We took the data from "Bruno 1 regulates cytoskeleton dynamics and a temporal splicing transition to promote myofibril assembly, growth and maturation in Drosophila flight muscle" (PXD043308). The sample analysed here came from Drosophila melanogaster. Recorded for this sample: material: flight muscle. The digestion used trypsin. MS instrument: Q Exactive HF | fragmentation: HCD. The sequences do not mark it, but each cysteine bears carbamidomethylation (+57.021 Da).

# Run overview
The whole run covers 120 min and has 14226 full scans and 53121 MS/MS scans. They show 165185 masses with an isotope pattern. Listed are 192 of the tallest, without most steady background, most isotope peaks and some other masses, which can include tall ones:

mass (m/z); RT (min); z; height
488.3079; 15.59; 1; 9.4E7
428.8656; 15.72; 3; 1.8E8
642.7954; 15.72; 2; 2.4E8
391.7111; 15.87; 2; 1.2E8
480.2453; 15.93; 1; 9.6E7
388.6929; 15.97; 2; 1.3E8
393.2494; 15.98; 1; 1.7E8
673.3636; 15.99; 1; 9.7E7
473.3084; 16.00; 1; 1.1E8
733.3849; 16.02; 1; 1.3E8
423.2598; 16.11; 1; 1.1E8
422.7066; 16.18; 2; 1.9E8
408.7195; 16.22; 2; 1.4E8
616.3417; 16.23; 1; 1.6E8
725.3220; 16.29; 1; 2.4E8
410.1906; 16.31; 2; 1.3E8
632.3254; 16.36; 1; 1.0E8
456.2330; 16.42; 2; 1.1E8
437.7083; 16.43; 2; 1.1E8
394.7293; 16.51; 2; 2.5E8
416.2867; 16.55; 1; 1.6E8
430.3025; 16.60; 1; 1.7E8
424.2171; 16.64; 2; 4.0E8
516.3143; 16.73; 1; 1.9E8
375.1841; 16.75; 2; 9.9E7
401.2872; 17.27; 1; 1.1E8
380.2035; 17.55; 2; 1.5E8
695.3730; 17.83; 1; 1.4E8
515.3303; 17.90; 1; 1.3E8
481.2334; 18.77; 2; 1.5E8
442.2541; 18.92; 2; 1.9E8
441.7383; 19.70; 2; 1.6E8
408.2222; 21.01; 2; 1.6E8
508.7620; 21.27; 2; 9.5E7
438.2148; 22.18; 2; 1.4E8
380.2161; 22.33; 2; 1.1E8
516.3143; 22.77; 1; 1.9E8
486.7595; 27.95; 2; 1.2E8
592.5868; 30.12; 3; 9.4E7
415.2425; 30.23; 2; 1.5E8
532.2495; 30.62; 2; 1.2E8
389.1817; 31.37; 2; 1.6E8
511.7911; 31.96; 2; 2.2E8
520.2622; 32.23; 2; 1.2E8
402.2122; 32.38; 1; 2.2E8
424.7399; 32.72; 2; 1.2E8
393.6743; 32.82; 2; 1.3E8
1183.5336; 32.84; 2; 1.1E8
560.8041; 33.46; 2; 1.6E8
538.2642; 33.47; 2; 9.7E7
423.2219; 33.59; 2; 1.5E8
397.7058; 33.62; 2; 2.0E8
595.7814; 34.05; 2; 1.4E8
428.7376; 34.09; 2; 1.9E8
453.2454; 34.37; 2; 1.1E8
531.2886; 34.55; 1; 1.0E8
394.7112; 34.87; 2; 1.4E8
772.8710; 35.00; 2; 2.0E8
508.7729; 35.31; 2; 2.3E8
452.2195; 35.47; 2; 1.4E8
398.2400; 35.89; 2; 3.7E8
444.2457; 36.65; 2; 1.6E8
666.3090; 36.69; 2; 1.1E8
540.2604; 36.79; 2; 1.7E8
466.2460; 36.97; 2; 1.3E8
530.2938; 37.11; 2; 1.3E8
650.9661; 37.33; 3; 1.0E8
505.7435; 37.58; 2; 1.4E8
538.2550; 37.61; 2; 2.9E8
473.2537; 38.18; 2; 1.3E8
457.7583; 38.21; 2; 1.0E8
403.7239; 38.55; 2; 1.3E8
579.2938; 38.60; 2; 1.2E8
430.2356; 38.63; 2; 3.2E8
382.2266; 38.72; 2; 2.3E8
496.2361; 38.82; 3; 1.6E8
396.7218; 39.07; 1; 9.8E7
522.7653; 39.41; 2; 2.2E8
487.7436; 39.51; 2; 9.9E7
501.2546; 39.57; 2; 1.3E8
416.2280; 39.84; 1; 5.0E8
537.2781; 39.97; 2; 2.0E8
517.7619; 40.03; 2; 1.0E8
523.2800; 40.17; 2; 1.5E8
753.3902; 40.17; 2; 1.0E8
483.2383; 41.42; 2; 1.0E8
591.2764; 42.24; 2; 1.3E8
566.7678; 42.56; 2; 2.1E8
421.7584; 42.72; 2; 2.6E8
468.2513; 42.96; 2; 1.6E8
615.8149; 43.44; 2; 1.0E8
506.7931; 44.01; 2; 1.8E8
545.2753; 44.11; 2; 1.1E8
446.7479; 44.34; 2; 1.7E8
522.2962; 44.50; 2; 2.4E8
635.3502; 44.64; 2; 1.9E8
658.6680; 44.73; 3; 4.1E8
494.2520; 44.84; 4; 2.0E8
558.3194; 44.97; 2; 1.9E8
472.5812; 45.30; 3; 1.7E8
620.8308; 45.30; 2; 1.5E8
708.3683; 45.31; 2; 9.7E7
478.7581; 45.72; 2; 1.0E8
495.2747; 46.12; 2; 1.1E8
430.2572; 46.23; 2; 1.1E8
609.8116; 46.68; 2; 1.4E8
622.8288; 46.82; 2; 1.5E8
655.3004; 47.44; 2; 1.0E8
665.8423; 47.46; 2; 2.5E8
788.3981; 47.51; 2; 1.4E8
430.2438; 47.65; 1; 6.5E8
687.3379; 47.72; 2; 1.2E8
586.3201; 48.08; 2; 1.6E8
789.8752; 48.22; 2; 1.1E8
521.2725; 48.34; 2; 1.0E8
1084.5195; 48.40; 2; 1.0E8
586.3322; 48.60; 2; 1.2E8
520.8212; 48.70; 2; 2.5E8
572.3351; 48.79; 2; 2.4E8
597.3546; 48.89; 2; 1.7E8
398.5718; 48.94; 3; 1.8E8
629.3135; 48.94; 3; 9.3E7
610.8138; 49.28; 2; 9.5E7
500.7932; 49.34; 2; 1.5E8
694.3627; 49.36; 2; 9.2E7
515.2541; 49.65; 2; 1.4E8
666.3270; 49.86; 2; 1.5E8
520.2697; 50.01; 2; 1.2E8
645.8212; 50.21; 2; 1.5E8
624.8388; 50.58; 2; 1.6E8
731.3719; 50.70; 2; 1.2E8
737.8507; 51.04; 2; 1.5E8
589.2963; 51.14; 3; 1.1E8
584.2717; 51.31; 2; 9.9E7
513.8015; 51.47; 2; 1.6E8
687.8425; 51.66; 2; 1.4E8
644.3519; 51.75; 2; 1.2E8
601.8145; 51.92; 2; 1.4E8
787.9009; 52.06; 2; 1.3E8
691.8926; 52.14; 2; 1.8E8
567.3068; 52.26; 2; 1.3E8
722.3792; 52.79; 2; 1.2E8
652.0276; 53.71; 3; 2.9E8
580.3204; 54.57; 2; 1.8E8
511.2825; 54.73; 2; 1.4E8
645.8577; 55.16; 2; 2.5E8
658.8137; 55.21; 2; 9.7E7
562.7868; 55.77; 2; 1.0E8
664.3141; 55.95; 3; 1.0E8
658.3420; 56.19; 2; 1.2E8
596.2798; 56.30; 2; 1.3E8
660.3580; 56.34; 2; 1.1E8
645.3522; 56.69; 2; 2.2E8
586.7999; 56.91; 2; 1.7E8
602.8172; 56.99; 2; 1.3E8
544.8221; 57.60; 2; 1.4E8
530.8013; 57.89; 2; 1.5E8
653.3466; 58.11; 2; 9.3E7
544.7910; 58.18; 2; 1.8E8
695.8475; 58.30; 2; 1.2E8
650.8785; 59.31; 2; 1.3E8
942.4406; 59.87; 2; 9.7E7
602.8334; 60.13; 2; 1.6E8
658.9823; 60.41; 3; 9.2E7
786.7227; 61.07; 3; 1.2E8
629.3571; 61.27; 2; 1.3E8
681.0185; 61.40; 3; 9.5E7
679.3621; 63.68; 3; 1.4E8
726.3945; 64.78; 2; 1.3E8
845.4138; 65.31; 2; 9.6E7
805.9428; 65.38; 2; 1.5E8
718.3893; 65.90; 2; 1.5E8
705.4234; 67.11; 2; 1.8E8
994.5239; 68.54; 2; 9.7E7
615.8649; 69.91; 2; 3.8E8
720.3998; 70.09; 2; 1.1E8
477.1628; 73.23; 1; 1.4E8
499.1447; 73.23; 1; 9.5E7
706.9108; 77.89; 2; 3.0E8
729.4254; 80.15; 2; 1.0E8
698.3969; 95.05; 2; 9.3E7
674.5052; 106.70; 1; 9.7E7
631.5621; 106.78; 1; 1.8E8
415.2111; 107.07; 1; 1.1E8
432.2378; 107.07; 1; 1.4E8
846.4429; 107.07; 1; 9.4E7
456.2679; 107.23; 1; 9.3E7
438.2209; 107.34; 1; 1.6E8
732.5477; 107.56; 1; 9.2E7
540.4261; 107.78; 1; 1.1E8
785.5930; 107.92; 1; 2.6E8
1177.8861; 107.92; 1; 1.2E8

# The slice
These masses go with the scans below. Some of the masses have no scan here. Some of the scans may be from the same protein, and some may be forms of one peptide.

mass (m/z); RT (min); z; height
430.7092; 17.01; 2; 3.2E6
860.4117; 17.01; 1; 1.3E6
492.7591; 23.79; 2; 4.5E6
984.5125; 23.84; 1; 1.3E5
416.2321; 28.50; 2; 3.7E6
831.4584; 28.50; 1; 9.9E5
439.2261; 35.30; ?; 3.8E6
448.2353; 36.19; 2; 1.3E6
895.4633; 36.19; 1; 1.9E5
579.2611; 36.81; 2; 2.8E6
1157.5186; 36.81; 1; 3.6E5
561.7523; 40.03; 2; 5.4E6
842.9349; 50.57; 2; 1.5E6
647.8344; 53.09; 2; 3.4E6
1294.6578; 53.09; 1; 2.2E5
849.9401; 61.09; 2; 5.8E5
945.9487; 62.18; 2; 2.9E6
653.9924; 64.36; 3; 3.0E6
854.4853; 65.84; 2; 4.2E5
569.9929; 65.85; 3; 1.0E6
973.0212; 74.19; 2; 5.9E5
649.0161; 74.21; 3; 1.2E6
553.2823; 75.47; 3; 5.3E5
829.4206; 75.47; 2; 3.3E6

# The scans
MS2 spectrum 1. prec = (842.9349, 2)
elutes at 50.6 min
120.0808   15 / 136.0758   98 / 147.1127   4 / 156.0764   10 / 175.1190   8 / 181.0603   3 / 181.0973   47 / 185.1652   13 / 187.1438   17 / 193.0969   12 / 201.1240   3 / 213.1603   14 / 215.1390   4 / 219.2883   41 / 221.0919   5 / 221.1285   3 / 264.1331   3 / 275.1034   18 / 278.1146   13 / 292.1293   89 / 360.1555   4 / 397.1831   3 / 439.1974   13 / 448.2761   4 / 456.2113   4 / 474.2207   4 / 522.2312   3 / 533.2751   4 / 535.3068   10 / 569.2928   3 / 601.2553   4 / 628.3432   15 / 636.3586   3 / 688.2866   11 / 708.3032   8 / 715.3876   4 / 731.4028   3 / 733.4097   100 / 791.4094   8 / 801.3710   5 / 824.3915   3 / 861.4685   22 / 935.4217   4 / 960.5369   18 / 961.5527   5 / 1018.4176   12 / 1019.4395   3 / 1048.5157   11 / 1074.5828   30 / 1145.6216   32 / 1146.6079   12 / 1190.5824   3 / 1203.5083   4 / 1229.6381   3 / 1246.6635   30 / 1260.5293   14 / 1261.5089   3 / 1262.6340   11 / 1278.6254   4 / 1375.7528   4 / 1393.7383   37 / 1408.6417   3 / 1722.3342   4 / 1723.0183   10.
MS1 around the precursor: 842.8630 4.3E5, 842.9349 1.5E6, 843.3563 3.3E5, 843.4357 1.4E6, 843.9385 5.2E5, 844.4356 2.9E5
Peak annotations:
ion	m/z
y1	147.1127
y4	448.2761
y5	535.3068
y6	636.3586
y7	733.4097
y8	861.4685
y9	960.5369
y10	1074.5828
y11	1145.6216
y12	1246.6635
y13	1393.7383
b2	292.1293
b3	439.1974
b7	824.3915
y12-17	1229.6381
b2-17	275.1034
b4-18	522.2312
b6-17	708.3032
b8-17	935.4217
b13-17	1408.6417
a2	264.1331
TI-28 internal	187.1438
TI internal	215.1390
PTSST internal	474.2207
imm(F)	120.0808
imm(Y)	136.0758
Best hit: YQFTANVQPTSSTIK - firm, 99%
From: Apolipophorins (apolpp, Q9V496)

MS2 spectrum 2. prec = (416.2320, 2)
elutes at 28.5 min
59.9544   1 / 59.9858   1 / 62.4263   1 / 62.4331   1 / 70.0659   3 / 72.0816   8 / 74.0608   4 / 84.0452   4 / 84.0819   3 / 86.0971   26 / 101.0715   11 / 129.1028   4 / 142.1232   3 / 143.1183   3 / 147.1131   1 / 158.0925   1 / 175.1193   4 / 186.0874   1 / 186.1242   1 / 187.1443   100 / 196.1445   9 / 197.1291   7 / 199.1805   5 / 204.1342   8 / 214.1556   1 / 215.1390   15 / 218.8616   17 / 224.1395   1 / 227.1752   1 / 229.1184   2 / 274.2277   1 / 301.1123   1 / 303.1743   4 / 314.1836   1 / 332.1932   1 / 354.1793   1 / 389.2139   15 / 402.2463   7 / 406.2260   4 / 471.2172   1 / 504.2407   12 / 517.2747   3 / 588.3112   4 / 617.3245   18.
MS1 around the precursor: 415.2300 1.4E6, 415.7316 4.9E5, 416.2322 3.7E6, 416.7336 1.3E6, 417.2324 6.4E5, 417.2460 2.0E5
Peak annotations:
ion	m/z
y1	147.1131
y2	204.1342
y3	332.1932
y4	389.2139
y5	504.2407
y6	617.3245
b2	215.1390
y1-18	129.1028
y2-18	186.1242
y3-18	314.1836
b2-18	197.1291
a1	74.0608
a2	187.1443
GQ-28 internal	158.0925
GQ internal	186.0874
II-28 internal	199.1805
II internal	227.1752
ID internal	229.1184
DGQ internal	301.1123
imm(Q-17)	84.0452
imm(K-17)	84.0819
imm(L/I)	86.0971
imm(Q)	101.0715
Best hit: TIIDGQGK - firm, 99%
From: Apolipophorins (apolpp, Q9V496)

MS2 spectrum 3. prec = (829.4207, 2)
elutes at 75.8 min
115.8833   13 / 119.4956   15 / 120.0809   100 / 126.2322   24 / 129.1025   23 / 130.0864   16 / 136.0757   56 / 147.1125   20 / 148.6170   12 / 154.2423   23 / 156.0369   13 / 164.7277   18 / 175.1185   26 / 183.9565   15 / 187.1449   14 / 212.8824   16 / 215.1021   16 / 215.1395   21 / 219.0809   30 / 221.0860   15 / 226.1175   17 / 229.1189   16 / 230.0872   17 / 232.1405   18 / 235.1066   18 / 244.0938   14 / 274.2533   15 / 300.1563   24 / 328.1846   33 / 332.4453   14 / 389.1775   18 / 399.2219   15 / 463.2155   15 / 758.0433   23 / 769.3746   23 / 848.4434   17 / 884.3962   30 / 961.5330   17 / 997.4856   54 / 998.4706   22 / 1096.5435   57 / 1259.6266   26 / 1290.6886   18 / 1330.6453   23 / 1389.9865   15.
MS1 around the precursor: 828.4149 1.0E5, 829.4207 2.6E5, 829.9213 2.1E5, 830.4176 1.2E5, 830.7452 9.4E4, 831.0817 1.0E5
Peak annotations:
ion	m/z
y1	147.1125
y7	769.3746
y8	884.3962
y9	997.4856
y10	1096.5435
y11	1259.6266
y12	1330.6453
b2	215.1021
b3	328.1846
b4	399.2219
y1-18	129.1025
y1-17	130.0864
DI internal	229.1189
AY internal	235.1066
DIA internal	300.1563
DIAY internal	463.2155
imm(F)	120.0809
imm(Y)	136.0757
Best hit: VDIAYVIDSSFDSVK - firm, 99%
From: Apolipophorins (apolpp, Q9V496)

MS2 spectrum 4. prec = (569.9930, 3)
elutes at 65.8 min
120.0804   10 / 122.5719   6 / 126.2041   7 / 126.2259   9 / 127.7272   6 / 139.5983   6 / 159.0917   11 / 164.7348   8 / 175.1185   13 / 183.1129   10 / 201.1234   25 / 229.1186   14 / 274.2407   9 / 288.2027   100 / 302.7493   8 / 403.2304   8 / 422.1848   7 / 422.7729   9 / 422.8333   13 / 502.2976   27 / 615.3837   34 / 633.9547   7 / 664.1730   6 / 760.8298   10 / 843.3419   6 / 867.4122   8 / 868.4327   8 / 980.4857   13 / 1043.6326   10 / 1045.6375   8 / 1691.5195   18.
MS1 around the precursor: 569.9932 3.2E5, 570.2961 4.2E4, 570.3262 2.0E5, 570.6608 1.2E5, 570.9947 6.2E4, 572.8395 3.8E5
Peak annotations:
ion	m/z
y1	175.1185
y2	288.2027
y3	403.2304
y4	502.2976
y5	615.3837
y9	1043.6326
b2	229.1186
b8	867.4122
b9	980.4857
a2	201.1234
Best hit: LDAVEHTTLIIVDLR - firm, 99%
From: Apolipophorins (apolpp, Q9V496)

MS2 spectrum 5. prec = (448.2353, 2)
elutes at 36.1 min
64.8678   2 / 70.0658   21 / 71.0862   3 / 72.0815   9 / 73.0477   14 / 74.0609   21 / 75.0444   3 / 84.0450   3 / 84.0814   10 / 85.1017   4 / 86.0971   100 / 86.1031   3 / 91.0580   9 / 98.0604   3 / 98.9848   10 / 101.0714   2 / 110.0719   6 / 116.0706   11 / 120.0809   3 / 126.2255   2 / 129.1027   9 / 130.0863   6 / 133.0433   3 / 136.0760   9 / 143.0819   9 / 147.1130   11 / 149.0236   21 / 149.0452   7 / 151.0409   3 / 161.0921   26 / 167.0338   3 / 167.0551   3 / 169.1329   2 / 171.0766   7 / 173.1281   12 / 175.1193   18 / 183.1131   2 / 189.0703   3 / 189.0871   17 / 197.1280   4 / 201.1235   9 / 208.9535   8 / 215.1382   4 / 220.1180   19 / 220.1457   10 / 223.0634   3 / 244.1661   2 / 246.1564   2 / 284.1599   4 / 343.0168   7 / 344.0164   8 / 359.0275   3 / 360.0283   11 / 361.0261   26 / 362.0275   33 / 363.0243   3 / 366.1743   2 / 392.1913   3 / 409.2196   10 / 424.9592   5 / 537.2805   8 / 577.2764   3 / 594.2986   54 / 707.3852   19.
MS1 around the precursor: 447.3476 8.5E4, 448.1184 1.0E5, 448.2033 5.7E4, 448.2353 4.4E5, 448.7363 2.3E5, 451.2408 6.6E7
Peak annotations:
ion	m/z
y1	175.1193
y2	246.1564
y3	409.2196
y4	537.2805
y5	594.2986
y6	707.3852
b2	189.0871
y3-17	392.1913
y5-17	577.2764
b2-18	171.0766
b3-18	284.1599
a1	74.0609
a2	161.0921
SL-28 internal	173.1281
SL-18 internal	183.1131
SL internal	201.1235
imm(Q-17)	84.0450
imm(L/I)	86.0971
imm(Q)	101.0714
imm(Y)	136.0760
Best hit: TSLGQYAR - firm, 99%
From: Apolipophorins (apolpp, Q9V496)

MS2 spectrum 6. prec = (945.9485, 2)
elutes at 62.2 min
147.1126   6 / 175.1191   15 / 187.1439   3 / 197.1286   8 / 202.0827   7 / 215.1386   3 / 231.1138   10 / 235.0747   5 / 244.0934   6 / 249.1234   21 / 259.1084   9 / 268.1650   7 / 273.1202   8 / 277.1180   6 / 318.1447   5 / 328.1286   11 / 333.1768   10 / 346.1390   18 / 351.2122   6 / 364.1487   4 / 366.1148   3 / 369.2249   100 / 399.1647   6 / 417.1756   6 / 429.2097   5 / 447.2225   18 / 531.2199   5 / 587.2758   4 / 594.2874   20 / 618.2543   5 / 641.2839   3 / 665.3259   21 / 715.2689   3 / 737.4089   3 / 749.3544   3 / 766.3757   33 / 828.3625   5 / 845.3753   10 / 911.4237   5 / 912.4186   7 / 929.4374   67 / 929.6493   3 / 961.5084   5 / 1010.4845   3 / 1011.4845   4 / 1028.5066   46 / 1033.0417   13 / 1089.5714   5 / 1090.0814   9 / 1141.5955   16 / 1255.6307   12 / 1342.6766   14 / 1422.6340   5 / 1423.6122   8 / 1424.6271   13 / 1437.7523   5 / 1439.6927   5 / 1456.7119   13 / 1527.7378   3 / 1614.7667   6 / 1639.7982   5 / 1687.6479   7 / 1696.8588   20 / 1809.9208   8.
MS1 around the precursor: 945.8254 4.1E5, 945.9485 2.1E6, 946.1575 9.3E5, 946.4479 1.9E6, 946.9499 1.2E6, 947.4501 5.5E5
Peak annotations:
ion	m/z
y1	147.1126
y3	333.1768
y4	447.2225
y5	594.2874
y6	665.3259
y7	766.3757
y8	929.4374
y9	1028.5066
y10	1141.5955
y11	1255.6307
y12	1342.6766
y13	1456.7119
y14	1527.7378
y15	1614.7667
b2	277.1180
b3	364.1487
y4-18	429.2097
y7-17	749.3544
y8-18	911.4237
y8-17	912.4186
y9-18	1010.4845
y9-17	1011.4845
y13-17	1439.6927
b2-18	259.1084
b3-18	346.1390
b4-18	417.1756
b5-18	531.2199
b6-18	618.2543
b8-18	845.3753
a2	249.1234
NS internal	202.0827
SAN internal	273.1202
Best hit: EFSANSNLVYTAFNGEK - firm, 99%
From: Apolipophorins (apolpp, Q9V496)

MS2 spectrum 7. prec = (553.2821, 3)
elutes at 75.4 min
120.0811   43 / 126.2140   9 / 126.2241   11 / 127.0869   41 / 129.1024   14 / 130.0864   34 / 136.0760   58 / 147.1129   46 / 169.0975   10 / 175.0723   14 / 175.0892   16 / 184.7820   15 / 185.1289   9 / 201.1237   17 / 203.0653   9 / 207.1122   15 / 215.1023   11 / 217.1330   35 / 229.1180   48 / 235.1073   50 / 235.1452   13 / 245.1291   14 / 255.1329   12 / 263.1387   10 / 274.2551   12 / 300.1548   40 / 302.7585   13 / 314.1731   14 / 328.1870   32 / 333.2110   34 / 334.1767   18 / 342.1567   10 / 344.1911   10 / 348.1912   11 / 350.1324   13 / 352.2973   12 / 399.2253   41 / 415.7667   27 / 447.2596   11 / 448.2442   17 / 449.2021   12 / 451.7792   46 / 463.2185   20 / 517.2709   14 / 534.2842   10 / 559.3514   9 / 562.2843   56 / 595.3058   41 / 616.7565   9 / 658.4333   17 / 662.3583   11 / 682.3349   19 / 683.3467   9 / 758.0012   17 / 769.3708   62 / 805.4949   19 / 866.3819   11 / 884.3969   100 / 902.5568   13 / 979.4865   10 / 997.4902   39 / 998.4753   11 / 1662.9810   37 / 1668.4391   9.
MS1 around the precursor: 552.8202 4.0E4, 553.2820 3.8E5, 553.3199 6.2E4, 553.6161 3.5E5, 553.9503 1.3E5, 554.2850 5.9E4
The same neutral mass as scan 3, at another charge and at about the same time. The peaks in common include that scan's b2, b3, b4, y1, y7, y8 and y9.
Peak annotations:
ion	m/z
y1	147.1129
y3	333.2110
y4	448.2442
y5	595.3058
y6	682.3349
y7	769.3708
y8	884.3969
y9	997.4902
b2	215.1023
b3	328.1870
b4	399.2253
b5	562.2843
y1-18	129.1024
y1-17	130.0864
y8-18	866.3819
y9-18	979.4865
SS internal	175.0723
IA internal	185.1289
DI-28 internal	201.1237
DS internal	203.0653
AY-28 internal	207.1122
DI internal	229.1180
AY internal	235.1073
YV-28 internal	235.1452
YV internal	263.1387
DIA internal	300.1548
AYV internal	334.1767
IAY internal	348.1912
SFD internal	350.1324
IAYV internal	447.2596
FDSV internal	449.2021
DIAY internal	463.2185
imm(F)	120.0811
imm(Y)	136.0760
Best hit: VDIAYVIDSSFDSVK - firm, 99%
From: Apolipophorins (apolpp, Q9V496)

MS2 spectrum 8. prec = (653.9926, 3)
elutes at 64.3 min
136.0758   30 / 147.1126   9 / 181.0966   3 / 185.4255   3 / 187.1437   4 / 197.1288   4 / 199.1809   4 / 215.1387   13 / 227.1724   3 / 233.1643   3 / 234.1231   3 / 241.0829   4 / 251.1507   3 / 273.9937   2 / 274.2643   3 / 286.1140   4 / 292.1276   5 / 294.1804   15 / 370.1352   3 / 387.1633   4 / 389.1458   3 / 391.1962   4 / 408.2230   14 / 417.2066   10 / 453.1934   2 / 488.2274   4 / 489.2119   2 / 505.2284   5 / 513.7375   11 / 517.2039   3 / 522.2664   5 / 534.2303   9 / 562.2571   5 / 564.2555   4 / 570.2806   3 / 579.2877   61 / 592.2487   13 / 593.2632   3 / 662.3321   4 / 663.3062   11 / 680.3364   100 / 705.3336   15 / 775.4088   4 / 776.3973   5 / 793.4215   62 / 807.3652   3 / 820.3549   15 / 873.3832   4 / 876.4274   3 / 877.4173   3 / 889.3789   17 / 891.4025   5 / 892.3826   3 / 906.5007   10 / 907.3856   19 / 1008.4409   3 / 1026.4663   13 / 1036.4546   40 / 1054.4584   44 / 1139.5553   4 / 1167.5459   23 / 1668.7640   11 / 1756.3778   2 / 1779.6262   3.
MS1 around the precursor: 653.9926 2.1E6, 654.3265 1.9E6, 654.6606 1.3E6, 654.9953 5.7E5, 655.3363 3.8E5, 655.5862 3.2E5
Peak annotations:
ion	m/z
y1	147.1126
y2	294.1804
y3	408.2230
y4	522.2664
y5	579.2877
y6	680.3364
y7	793.4215
y8	906.5007
b2	292.1276
b4	592.2487
b5	705.3336
b6	820.3549
b7	907.3856
b8	1054.4584
b9	1167.5459
y3-17	391.1962
y5-17	562.2571
y6-17	663.3062
y7-18	775.4088
y7-17	776.3973
b7-18	889.3789
b8-18	1036.4546
a4	564.2555
a8	1026.4663
a9	1139.5553
IT-28 internal	187.1437
IT-18 internal	197.1288
IT internal	215.1387
HL internal	251.1507
GNN internal	286.1140
TGNN internal	387.1633
imm(Y)	136.0758
Best hit: YQYHLDSFIITGNNFK - firm, 99%
From: Apolipophorins (apolpp, Q9V496)

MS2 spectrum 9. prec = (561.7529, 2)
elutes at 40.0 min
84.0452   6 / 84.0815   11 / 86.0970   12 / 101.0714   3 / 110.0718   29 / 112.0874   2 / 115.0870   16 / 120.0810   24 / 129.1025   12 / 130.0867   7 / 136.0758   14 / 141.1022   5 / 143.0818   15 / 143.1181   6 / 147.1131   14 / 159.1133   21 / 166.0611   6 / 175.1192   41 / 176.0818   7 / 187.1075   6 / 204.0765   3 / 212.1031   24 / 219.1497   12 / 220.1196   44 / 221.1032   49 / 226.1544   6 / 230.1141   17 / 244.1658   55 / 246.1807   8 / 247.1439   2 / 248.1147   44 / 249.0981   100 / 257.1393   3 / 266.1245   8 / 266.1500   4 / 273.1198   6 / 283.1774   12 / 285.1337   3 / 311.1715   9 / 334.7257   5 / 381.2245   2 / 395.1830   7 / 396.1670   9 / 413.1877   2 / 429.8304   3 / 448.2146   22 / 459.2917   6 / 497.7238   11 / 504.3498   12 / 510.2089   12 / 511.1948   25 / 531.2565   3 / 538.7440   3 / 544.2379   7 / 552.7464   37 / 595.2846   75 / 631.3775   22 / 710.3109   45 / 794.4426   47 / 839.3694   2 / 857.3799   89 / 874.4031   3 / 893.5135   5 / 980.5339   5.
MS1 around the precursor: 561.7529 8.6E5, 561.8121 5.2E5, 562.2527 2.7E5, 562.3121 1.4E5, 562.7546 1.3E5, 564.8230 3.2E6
Peak annotations:
ion	m/z
y1	175.1192
y4	448.2146
y5	595.2846
y6	710.3109
y7	857.3799
y8(2+)	497.7238
b2	266.1245
y2-17	273.1198
y7-18	839.3694
b2-18	248.1147
b2-17	249.0981
b3-18	395.1830
b3-17	396.1670
b4-18	510.2089
b4-17	511.1948
a1	101.0714
precursor-18(2+)	552.7464
HF-28 internal	257.1393
HF internal	285.1337
imm(Q-17)	84.0452
imm(H)	110.0718
imm(R-17)	112.0874
imm(F)	120.0810
Best hit: QHFDFGTDR - firm, 99%
From: Apolipophorins (apolpp, Q9V496)

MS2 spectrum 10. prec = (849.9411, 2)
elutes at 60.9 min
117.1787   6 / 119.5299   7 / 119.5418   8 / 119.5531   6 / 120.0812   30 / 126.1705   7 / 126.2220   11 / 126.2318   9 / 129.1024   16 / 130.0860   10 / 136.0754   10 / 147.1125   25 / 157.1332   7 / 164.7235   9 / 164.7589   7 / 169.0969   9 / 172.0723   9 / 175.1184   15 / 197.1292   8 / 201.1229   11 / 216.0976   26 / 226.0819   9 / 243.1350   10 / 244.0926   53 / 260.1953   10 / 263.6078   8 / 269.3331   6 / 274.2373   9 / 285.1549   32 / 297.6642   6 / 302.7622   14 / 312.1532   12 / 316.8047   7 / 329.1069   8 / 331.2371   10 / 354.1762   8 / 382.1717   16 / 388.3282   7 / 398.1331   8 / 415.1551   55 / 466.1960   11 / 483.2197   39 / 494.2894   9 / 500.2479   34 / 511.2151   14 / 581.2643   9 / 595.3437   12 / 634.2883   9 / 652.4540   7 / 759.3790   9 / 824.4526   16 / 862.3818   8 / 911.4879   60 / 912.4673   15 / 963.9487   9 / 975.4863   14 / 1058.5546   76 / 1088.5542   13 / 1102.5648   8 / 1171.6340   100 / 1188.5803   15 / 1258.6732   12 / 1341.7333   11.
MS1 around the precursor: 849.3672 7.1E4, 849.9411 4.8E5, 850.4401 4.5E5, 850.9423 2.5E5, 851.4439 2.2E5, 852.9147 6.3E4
Peak annotations:
ion	m/z
y1	147.1125
y2	260.1953
y3	331.2371
y4	494.2894
y5	595.3437
y8	824.4526
y9	911.4879
y10	1058.5546
y11	1171.6340
y13	1341.7333
b2	244.0926
b4	415.1551
y1-18	129.1024
y1-17	130.0860
b2-18	226.0819
b4-17	398.1331
b5-17	511.2151
a2	216.0976
NG internal	172.0723
NGI internal	285.1549
imm(F)	120.0812
imm(Y)	136.0754
Best hit: NENGIIFSGTATYALK - firm, 99%
From: Apolipophorins (apolpp, Q9V496)

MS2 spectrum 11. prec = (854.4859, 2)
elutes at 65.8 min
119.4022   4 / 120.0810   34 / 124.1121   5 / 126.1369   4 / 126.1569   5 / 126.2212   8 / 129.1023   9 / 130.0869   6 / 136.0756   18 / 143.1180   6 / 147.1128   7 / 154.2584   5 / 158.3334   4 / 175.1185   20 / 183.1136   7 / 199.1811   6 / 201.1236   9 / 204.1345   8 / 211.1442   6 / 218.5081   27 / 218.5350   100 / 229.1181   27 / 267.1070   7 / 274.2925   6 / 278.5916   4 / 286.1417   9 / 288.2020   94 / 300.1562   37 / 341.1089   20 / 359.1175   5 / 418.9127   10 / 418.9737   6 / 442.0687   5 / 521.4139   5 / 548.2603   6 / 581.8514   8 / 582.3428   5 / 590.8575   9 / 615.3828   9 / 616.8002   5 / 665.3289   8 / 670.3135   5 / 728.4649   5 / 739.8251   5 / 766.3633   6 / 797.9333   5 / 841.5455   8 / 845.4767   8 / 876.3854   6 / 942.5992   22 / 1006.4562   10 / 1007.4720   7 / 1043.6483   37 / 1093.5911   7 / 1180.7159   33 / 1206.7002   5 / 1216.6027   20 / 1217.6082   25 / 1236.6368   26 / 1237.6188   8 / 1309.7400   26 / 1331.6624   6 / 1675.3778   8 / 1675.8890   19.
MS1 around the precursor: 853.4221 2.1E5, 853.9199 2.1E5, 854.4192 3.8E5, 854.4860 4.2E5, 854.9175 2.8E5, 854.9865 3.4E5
The same neutral mass as scan 4, at another charge and at about the same time. Recurring here: scan 4's b2, y1, y2, y5 and y9.
Peak annotations:
ion	m/z
y1	175.1185
y2	288.2020
y5	615.3828
y6	728.4649
y7	841.5455
y8	942.5992
y9	1043.6483
y10	1180.7159
y10(2+)	590.8575
y11	1309.7400
y14(2+)	797.9333
b2	229.1181
b3	300.1562
b6	665.3289
b7	766.3633
b10	1093.5911
y10-18(2+)	581.8514
y10-17(2+)	582.3428
a2	201.1236
precursor-18(2+)	845.4767
EH internal	267.1070
DAV internal	286.1417
Best hit: LDAVEHTTLIIVDLR - firm, 99%
From: Apolipophorins (apolpp, Q9V496)

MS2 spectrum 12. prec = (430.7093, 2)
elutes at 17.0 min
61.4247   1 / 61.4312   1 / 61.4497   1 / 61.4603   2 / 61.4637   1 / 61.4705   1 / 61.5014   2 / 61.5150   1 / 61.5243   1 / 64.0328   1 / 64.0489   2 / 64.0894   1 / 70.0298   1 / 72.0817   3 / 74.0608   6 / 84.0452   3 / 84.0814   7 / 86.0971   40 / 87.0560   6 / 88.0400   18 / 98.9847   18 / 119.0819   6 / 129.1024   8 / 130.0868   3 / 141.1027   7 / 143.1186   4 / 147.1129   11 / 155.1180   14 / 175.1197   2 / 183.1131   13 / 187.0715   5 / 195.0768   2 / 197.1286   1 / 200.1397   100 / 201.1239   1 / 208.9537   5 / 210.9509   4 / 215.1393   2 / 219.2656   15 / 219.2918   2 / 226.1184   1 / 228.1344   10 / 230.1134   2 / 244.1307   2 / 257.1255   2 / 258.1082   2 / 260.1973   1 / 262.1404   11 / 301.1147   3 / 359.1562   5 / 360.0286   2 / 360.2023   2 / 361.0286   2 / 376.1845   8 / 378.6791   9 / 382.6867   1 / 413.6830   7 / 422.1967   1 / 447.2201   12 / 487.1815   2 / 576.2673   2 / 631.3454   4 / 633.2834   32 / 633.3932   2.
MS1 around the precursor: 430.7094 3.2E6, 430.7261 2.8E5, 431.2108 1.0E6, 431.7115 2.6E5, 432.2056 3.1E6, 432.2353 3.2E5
Peak annotations:
ion	m/z
y1	147.1129
y2	262.1404
y3	376.1845
y4	447.2201
y5	576.2673
y6	633.2834
b2	228.1344
y1-18	129.1024
y1-17	130.0868
y2-18	244.1307
y3-17	359.1562
a1	87.0560
a2	200.1397
precursor-17(2+)	422.1967
GE internal	187.0715
GEA internal	258.1082
AND internal	301.1147
imm(E-18)	84.0452
imm(K-17)	84.0814
imm(L/I)	86.0971
imm(D)	88.0400
Best hit: NIGEANDK - firm, 99%
From: Apolipophorins (apolpp, Q9V496)

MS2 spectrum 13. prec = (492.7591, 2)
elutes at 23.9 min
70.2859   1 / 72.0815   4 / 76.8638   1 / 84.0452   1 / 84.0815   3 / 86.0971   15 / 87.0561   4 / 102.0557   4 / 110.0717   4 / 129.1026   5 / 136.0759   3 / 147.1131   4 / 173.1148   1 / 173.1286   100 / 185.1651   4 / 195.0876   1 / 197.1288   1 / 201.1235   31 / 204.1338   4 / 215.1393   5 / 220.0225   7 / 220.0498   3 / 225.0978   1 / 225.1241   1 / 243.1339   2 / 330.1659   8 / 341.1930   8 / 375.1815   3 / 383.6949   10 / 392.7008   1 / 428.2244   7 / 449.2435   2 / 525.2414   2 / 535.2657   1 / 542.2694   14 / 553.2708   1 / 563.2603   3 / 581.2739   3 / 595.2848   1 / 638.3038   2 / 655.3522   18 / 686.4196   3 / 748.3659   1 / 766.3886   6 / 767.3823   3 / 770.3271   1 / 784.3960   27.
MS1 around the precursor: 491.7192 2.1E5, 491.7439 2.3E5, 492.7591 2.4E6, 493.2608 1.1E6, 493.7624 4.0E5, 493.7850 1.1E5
Peak annotations:
ion	m/z
y1	147.1131
y2	204.1338
y3	341.1930
y4	428.2244
y5	542.2694
y6	655.3522
y7	784.3960
y7(2+)	392.7008
y8(2+)	449.2435
b2	201.1235
b3	330.1659
y1-18	129.1026
y5-17	525.2414
y7-18	766.3886
y7-18(2+)	383.6949
a2	173.1286
HG internal	195.0876
LE-28 internal	215.1393
SH internal	225.0978
LE-18 internal	225.1241
LE internal	243.1339
imm(E-18)	84.0452
imm(K-17)	84.0815
imm(L/I)	86.0971
imm(N)	87.0561
imm(E)	102.0557
imm(H)	110.0717
Best hit: SLEINSHGK - firm, 99%
From: Apolipophorins (apolpp, Q9V496)

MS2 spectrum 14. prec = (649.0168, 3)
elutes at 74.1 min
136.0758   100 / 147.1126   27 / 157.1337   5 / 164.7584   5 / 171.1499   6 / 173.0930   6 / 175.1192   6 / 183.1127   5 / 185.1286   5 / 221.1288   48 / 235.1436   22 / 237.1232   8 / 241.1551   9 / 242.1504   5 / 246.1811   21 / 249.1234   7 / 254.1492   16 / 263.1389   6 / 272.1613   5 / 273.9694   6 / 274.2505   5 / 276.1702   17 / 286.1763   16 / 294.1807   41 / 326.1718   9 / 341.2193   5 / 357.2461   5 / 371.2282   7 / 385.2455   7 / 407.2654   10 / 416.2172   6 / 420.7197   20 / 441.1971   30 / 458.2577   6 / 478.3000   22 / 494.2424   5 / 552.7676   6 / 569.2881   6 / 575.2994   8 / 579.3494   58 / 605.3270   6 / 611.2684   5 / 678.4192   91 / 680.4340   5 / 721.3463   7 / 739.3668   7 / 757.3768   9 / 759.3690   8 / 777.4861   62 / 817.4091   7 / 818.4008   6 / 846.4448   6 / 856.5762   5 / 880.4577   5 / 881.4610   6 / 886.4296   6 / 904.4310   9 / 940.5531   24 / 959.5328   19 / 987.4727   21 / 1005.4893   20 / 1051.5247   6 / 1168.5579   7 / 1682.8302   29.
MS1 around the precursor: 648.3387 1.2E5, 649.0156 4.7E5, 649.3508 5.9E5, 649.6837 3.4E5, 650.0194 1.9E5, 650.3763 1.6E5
Peak annotations:
ion	m/z
y1	147.1126
y2	294.1807
y3	407.2654
y4	478.3000
y5	579.3494
y6	678.4192
y7	777.4861
y8	940.5531
b2	249.1234
b7	817.4091
b9	1005.4893
b10	1168.5579
y2-18	276.1702
b8-18	886.4296
b9-18	987.4727
b9-18(2+)	494.2424
a2	221.1288
AL-28 internal	157.1337
TA internal	173.0930
AL internal	185.1286
YV-28 internal	235.1436
VTA-18 internal	254.1492
YV internal	263.1389
VTA internal	272.1613
TAL internal	286.1763
PLD internal	326.1718
VVTA internal	371.2282
VTAL internal	385.2455
PLDD internal	441.1971
imm(Y)	136.0758
Best hit: TFKPLDDSTYVVTALFK - firm, 99%
From: Apolipophorins (apolpp, Q9V496)

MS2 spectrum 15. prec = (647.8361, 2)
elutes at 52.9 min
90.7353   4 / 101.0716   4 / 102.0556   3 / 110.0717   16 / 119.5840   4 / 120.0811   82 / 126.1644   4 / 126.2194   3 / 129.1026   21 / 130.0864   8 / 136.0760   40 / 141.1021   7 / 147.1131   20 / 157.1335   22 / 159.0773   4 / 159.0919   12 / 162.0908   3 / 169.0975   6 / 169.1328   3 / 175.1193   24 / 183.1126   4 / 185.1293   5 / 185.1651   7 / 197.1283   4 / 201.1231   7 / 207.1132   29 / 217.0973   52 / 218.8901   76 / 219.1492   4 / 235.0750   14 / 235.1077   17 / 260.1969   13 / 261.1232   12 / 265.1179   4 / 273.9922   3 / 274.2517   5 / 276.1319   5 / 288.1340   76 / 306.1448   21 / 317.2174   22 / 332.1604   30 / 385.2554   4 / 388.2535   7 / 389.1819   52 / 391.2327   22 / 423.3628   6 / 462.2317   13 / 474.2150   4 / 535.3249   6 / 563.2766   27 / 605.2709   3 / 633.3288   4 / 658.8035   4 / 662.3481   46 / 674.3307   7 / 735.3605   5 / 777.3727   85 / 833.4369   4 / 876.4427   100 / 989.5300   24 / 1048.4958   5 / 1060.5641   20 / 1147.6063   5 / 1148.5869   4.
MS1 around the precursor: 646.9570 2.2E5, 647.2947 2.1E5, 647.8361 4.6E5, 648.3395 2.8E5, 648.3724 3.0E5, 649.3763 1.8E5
Peak annotations:
ion	m/z
y1	175.1193
y4	462.2317
y5	563.2766
y6	662.3481
y7	777.3727
y8	876.4427
y9	989.5300
y10	1060.5641
y11	1147.6063
b2	235.1077
b3	306.1448
b6	633.3288
b8	833.4369
b2-18	217.0973
b3-18	288.1340
a2	207.1132
AI-28 internal	157.1335
SA internal	159.0773
VT-18 internal	183.1126
AI internal	185.1293
VT internal	201.1231
imm(E)	102.0556
imm(F)	120.0811
Best hit: FSAIVDVTGTER - firm, 99%
From: Apolipophorins (apolpp, Q9V496)

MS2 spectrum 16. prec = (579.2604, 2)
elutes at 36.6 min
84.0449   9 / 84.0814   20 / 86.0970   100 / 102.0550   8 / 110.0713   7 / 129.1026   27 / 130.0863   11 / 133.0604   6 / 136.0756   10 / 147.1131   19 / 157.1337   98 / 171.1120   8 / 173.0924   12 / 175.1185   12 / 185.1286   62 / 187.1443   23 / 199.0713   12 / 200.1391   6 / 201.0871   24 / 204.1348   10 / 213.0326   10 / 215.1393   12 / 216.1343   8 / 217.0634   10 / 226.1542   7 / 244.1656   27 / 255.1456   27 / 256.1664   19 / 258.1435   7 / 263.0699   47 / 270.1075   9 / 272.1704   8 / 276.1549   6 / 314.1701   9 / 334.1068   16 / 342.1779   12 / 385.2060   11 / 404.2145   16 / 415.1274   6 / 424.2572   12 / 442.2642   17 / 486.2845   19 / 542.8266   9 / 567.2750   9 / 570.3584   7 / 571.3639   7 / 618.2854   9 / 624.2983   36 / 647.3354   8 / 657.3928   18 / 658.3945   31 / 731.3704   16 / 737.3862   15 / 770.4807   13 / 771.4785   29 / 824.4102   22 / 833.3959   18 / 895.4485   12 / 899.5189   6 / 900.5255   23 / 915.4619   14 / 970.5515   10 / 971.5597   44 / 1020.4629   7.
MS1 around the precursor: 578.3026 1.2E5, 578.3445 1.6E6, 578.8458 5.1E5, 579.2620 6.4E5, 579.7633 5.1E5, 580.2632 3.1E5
Peak annotations:
ion	m/z
y1	147.1131
y2	276.1549
y4	404.2145
y5	567.2750
y6	624.2983
y7	737.3862
y8	824.4102
y9	895.4485
b2	263.0699
b3	334.1068
y1-18	129.1026
y1-17	130.0863
y2-18	258.1435
b2-64	199.0713
b3-64	270.1075
imm(E-18)	84.0449
imm(K-17)	84.0814
imm(L/I)	86.0970
imm(E)	102.0550
imm(Y)	136.0756
Best hit: M(ox)DASLGYGAEK - firm, 99%
From: Apolipophorins (apolpp, Q9V496)
Likely co-fragmented peptide: ALAELSKPTPK, 2+, precursor 577.84. Ions: b2 185.1286, y2 244.1656, b3 256.1664, b4 385.2060, y4 442.2642, y5 570.3584, y6 657.3928, y7 770.4807, y8 899.5189, y9 970.5515

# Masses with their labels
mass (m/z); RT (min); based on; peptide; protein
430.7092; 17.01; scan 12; NIGEANDK; apolpp
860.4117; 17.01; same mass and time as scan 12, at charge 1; NIGEANDK; apolpp
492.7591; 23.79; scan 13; SLEINSHGK; apolpp
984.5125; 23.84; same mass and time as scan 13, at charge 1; SLEINSHGK; apolpp
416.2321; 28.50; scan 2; TIIDGQGK; apolpp
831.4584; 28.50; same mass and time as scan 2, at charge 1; TIIDGQGK; apolpp
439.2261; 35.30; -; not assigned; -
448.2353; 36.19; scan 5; TSLGQYAR; apolpp
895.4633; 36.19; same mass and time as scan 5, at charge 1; TSLGQYAR; apolpp
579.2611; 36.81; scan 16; M(ox)DASLGYGAEK; apolpp
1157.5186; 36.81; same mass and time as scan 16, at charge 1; M(ox)DASLGYGAEK; apolpp
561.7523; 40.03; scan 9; QHFDFGTDR; apolpp
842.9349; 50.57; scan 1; YQFTANVQPTSSTIK; apolpp
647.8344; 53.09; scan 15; FSAIVDVTGTER; apolpp
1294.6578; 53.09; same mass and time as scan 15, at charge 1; FSAIVDVTGTER; apolpp
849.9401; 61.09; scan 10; NENGIIFSGTATYALK; apolpp
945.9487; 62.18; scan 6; EFSANSNLVYTAFNGEK; apolpp
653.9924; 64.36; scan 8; YQYHLDSFIITGNNFK; apolpp
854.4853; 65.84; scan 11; LDAVEHTTLIIVDLR; apolpp
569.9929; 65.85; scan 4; LDAVEHTTLIIVDLR; apolpp
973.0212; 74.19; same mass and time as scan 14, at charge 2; TFKPLDDSTYVVTALFK; apolpp
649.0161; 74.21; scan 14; TFKPLDDSTYVVTALFK; apolpp
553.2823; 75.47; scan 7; VDIAYVIDSSFDSVK; apolpp
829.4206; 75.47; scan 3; VDIAYVIDSSFDSVK; apolpp

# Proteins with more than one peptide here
- Scans 1, 2, 3, 4, 5, 6, 7, 8, 9, 10, 11, 12, 13, 14, 15 and 16: 14 peptides of Apolipophorins (apolpp, Q9V496). These scans cover residues 1500-1507, 1594-1610, 1700-1708, 1731-1738, 1803-1828, 1836-1852, 1960-1975, 1981-1988, 2005-2013, 2070-2084, 2105-2135 and 2181-2192 of its 3351 residues.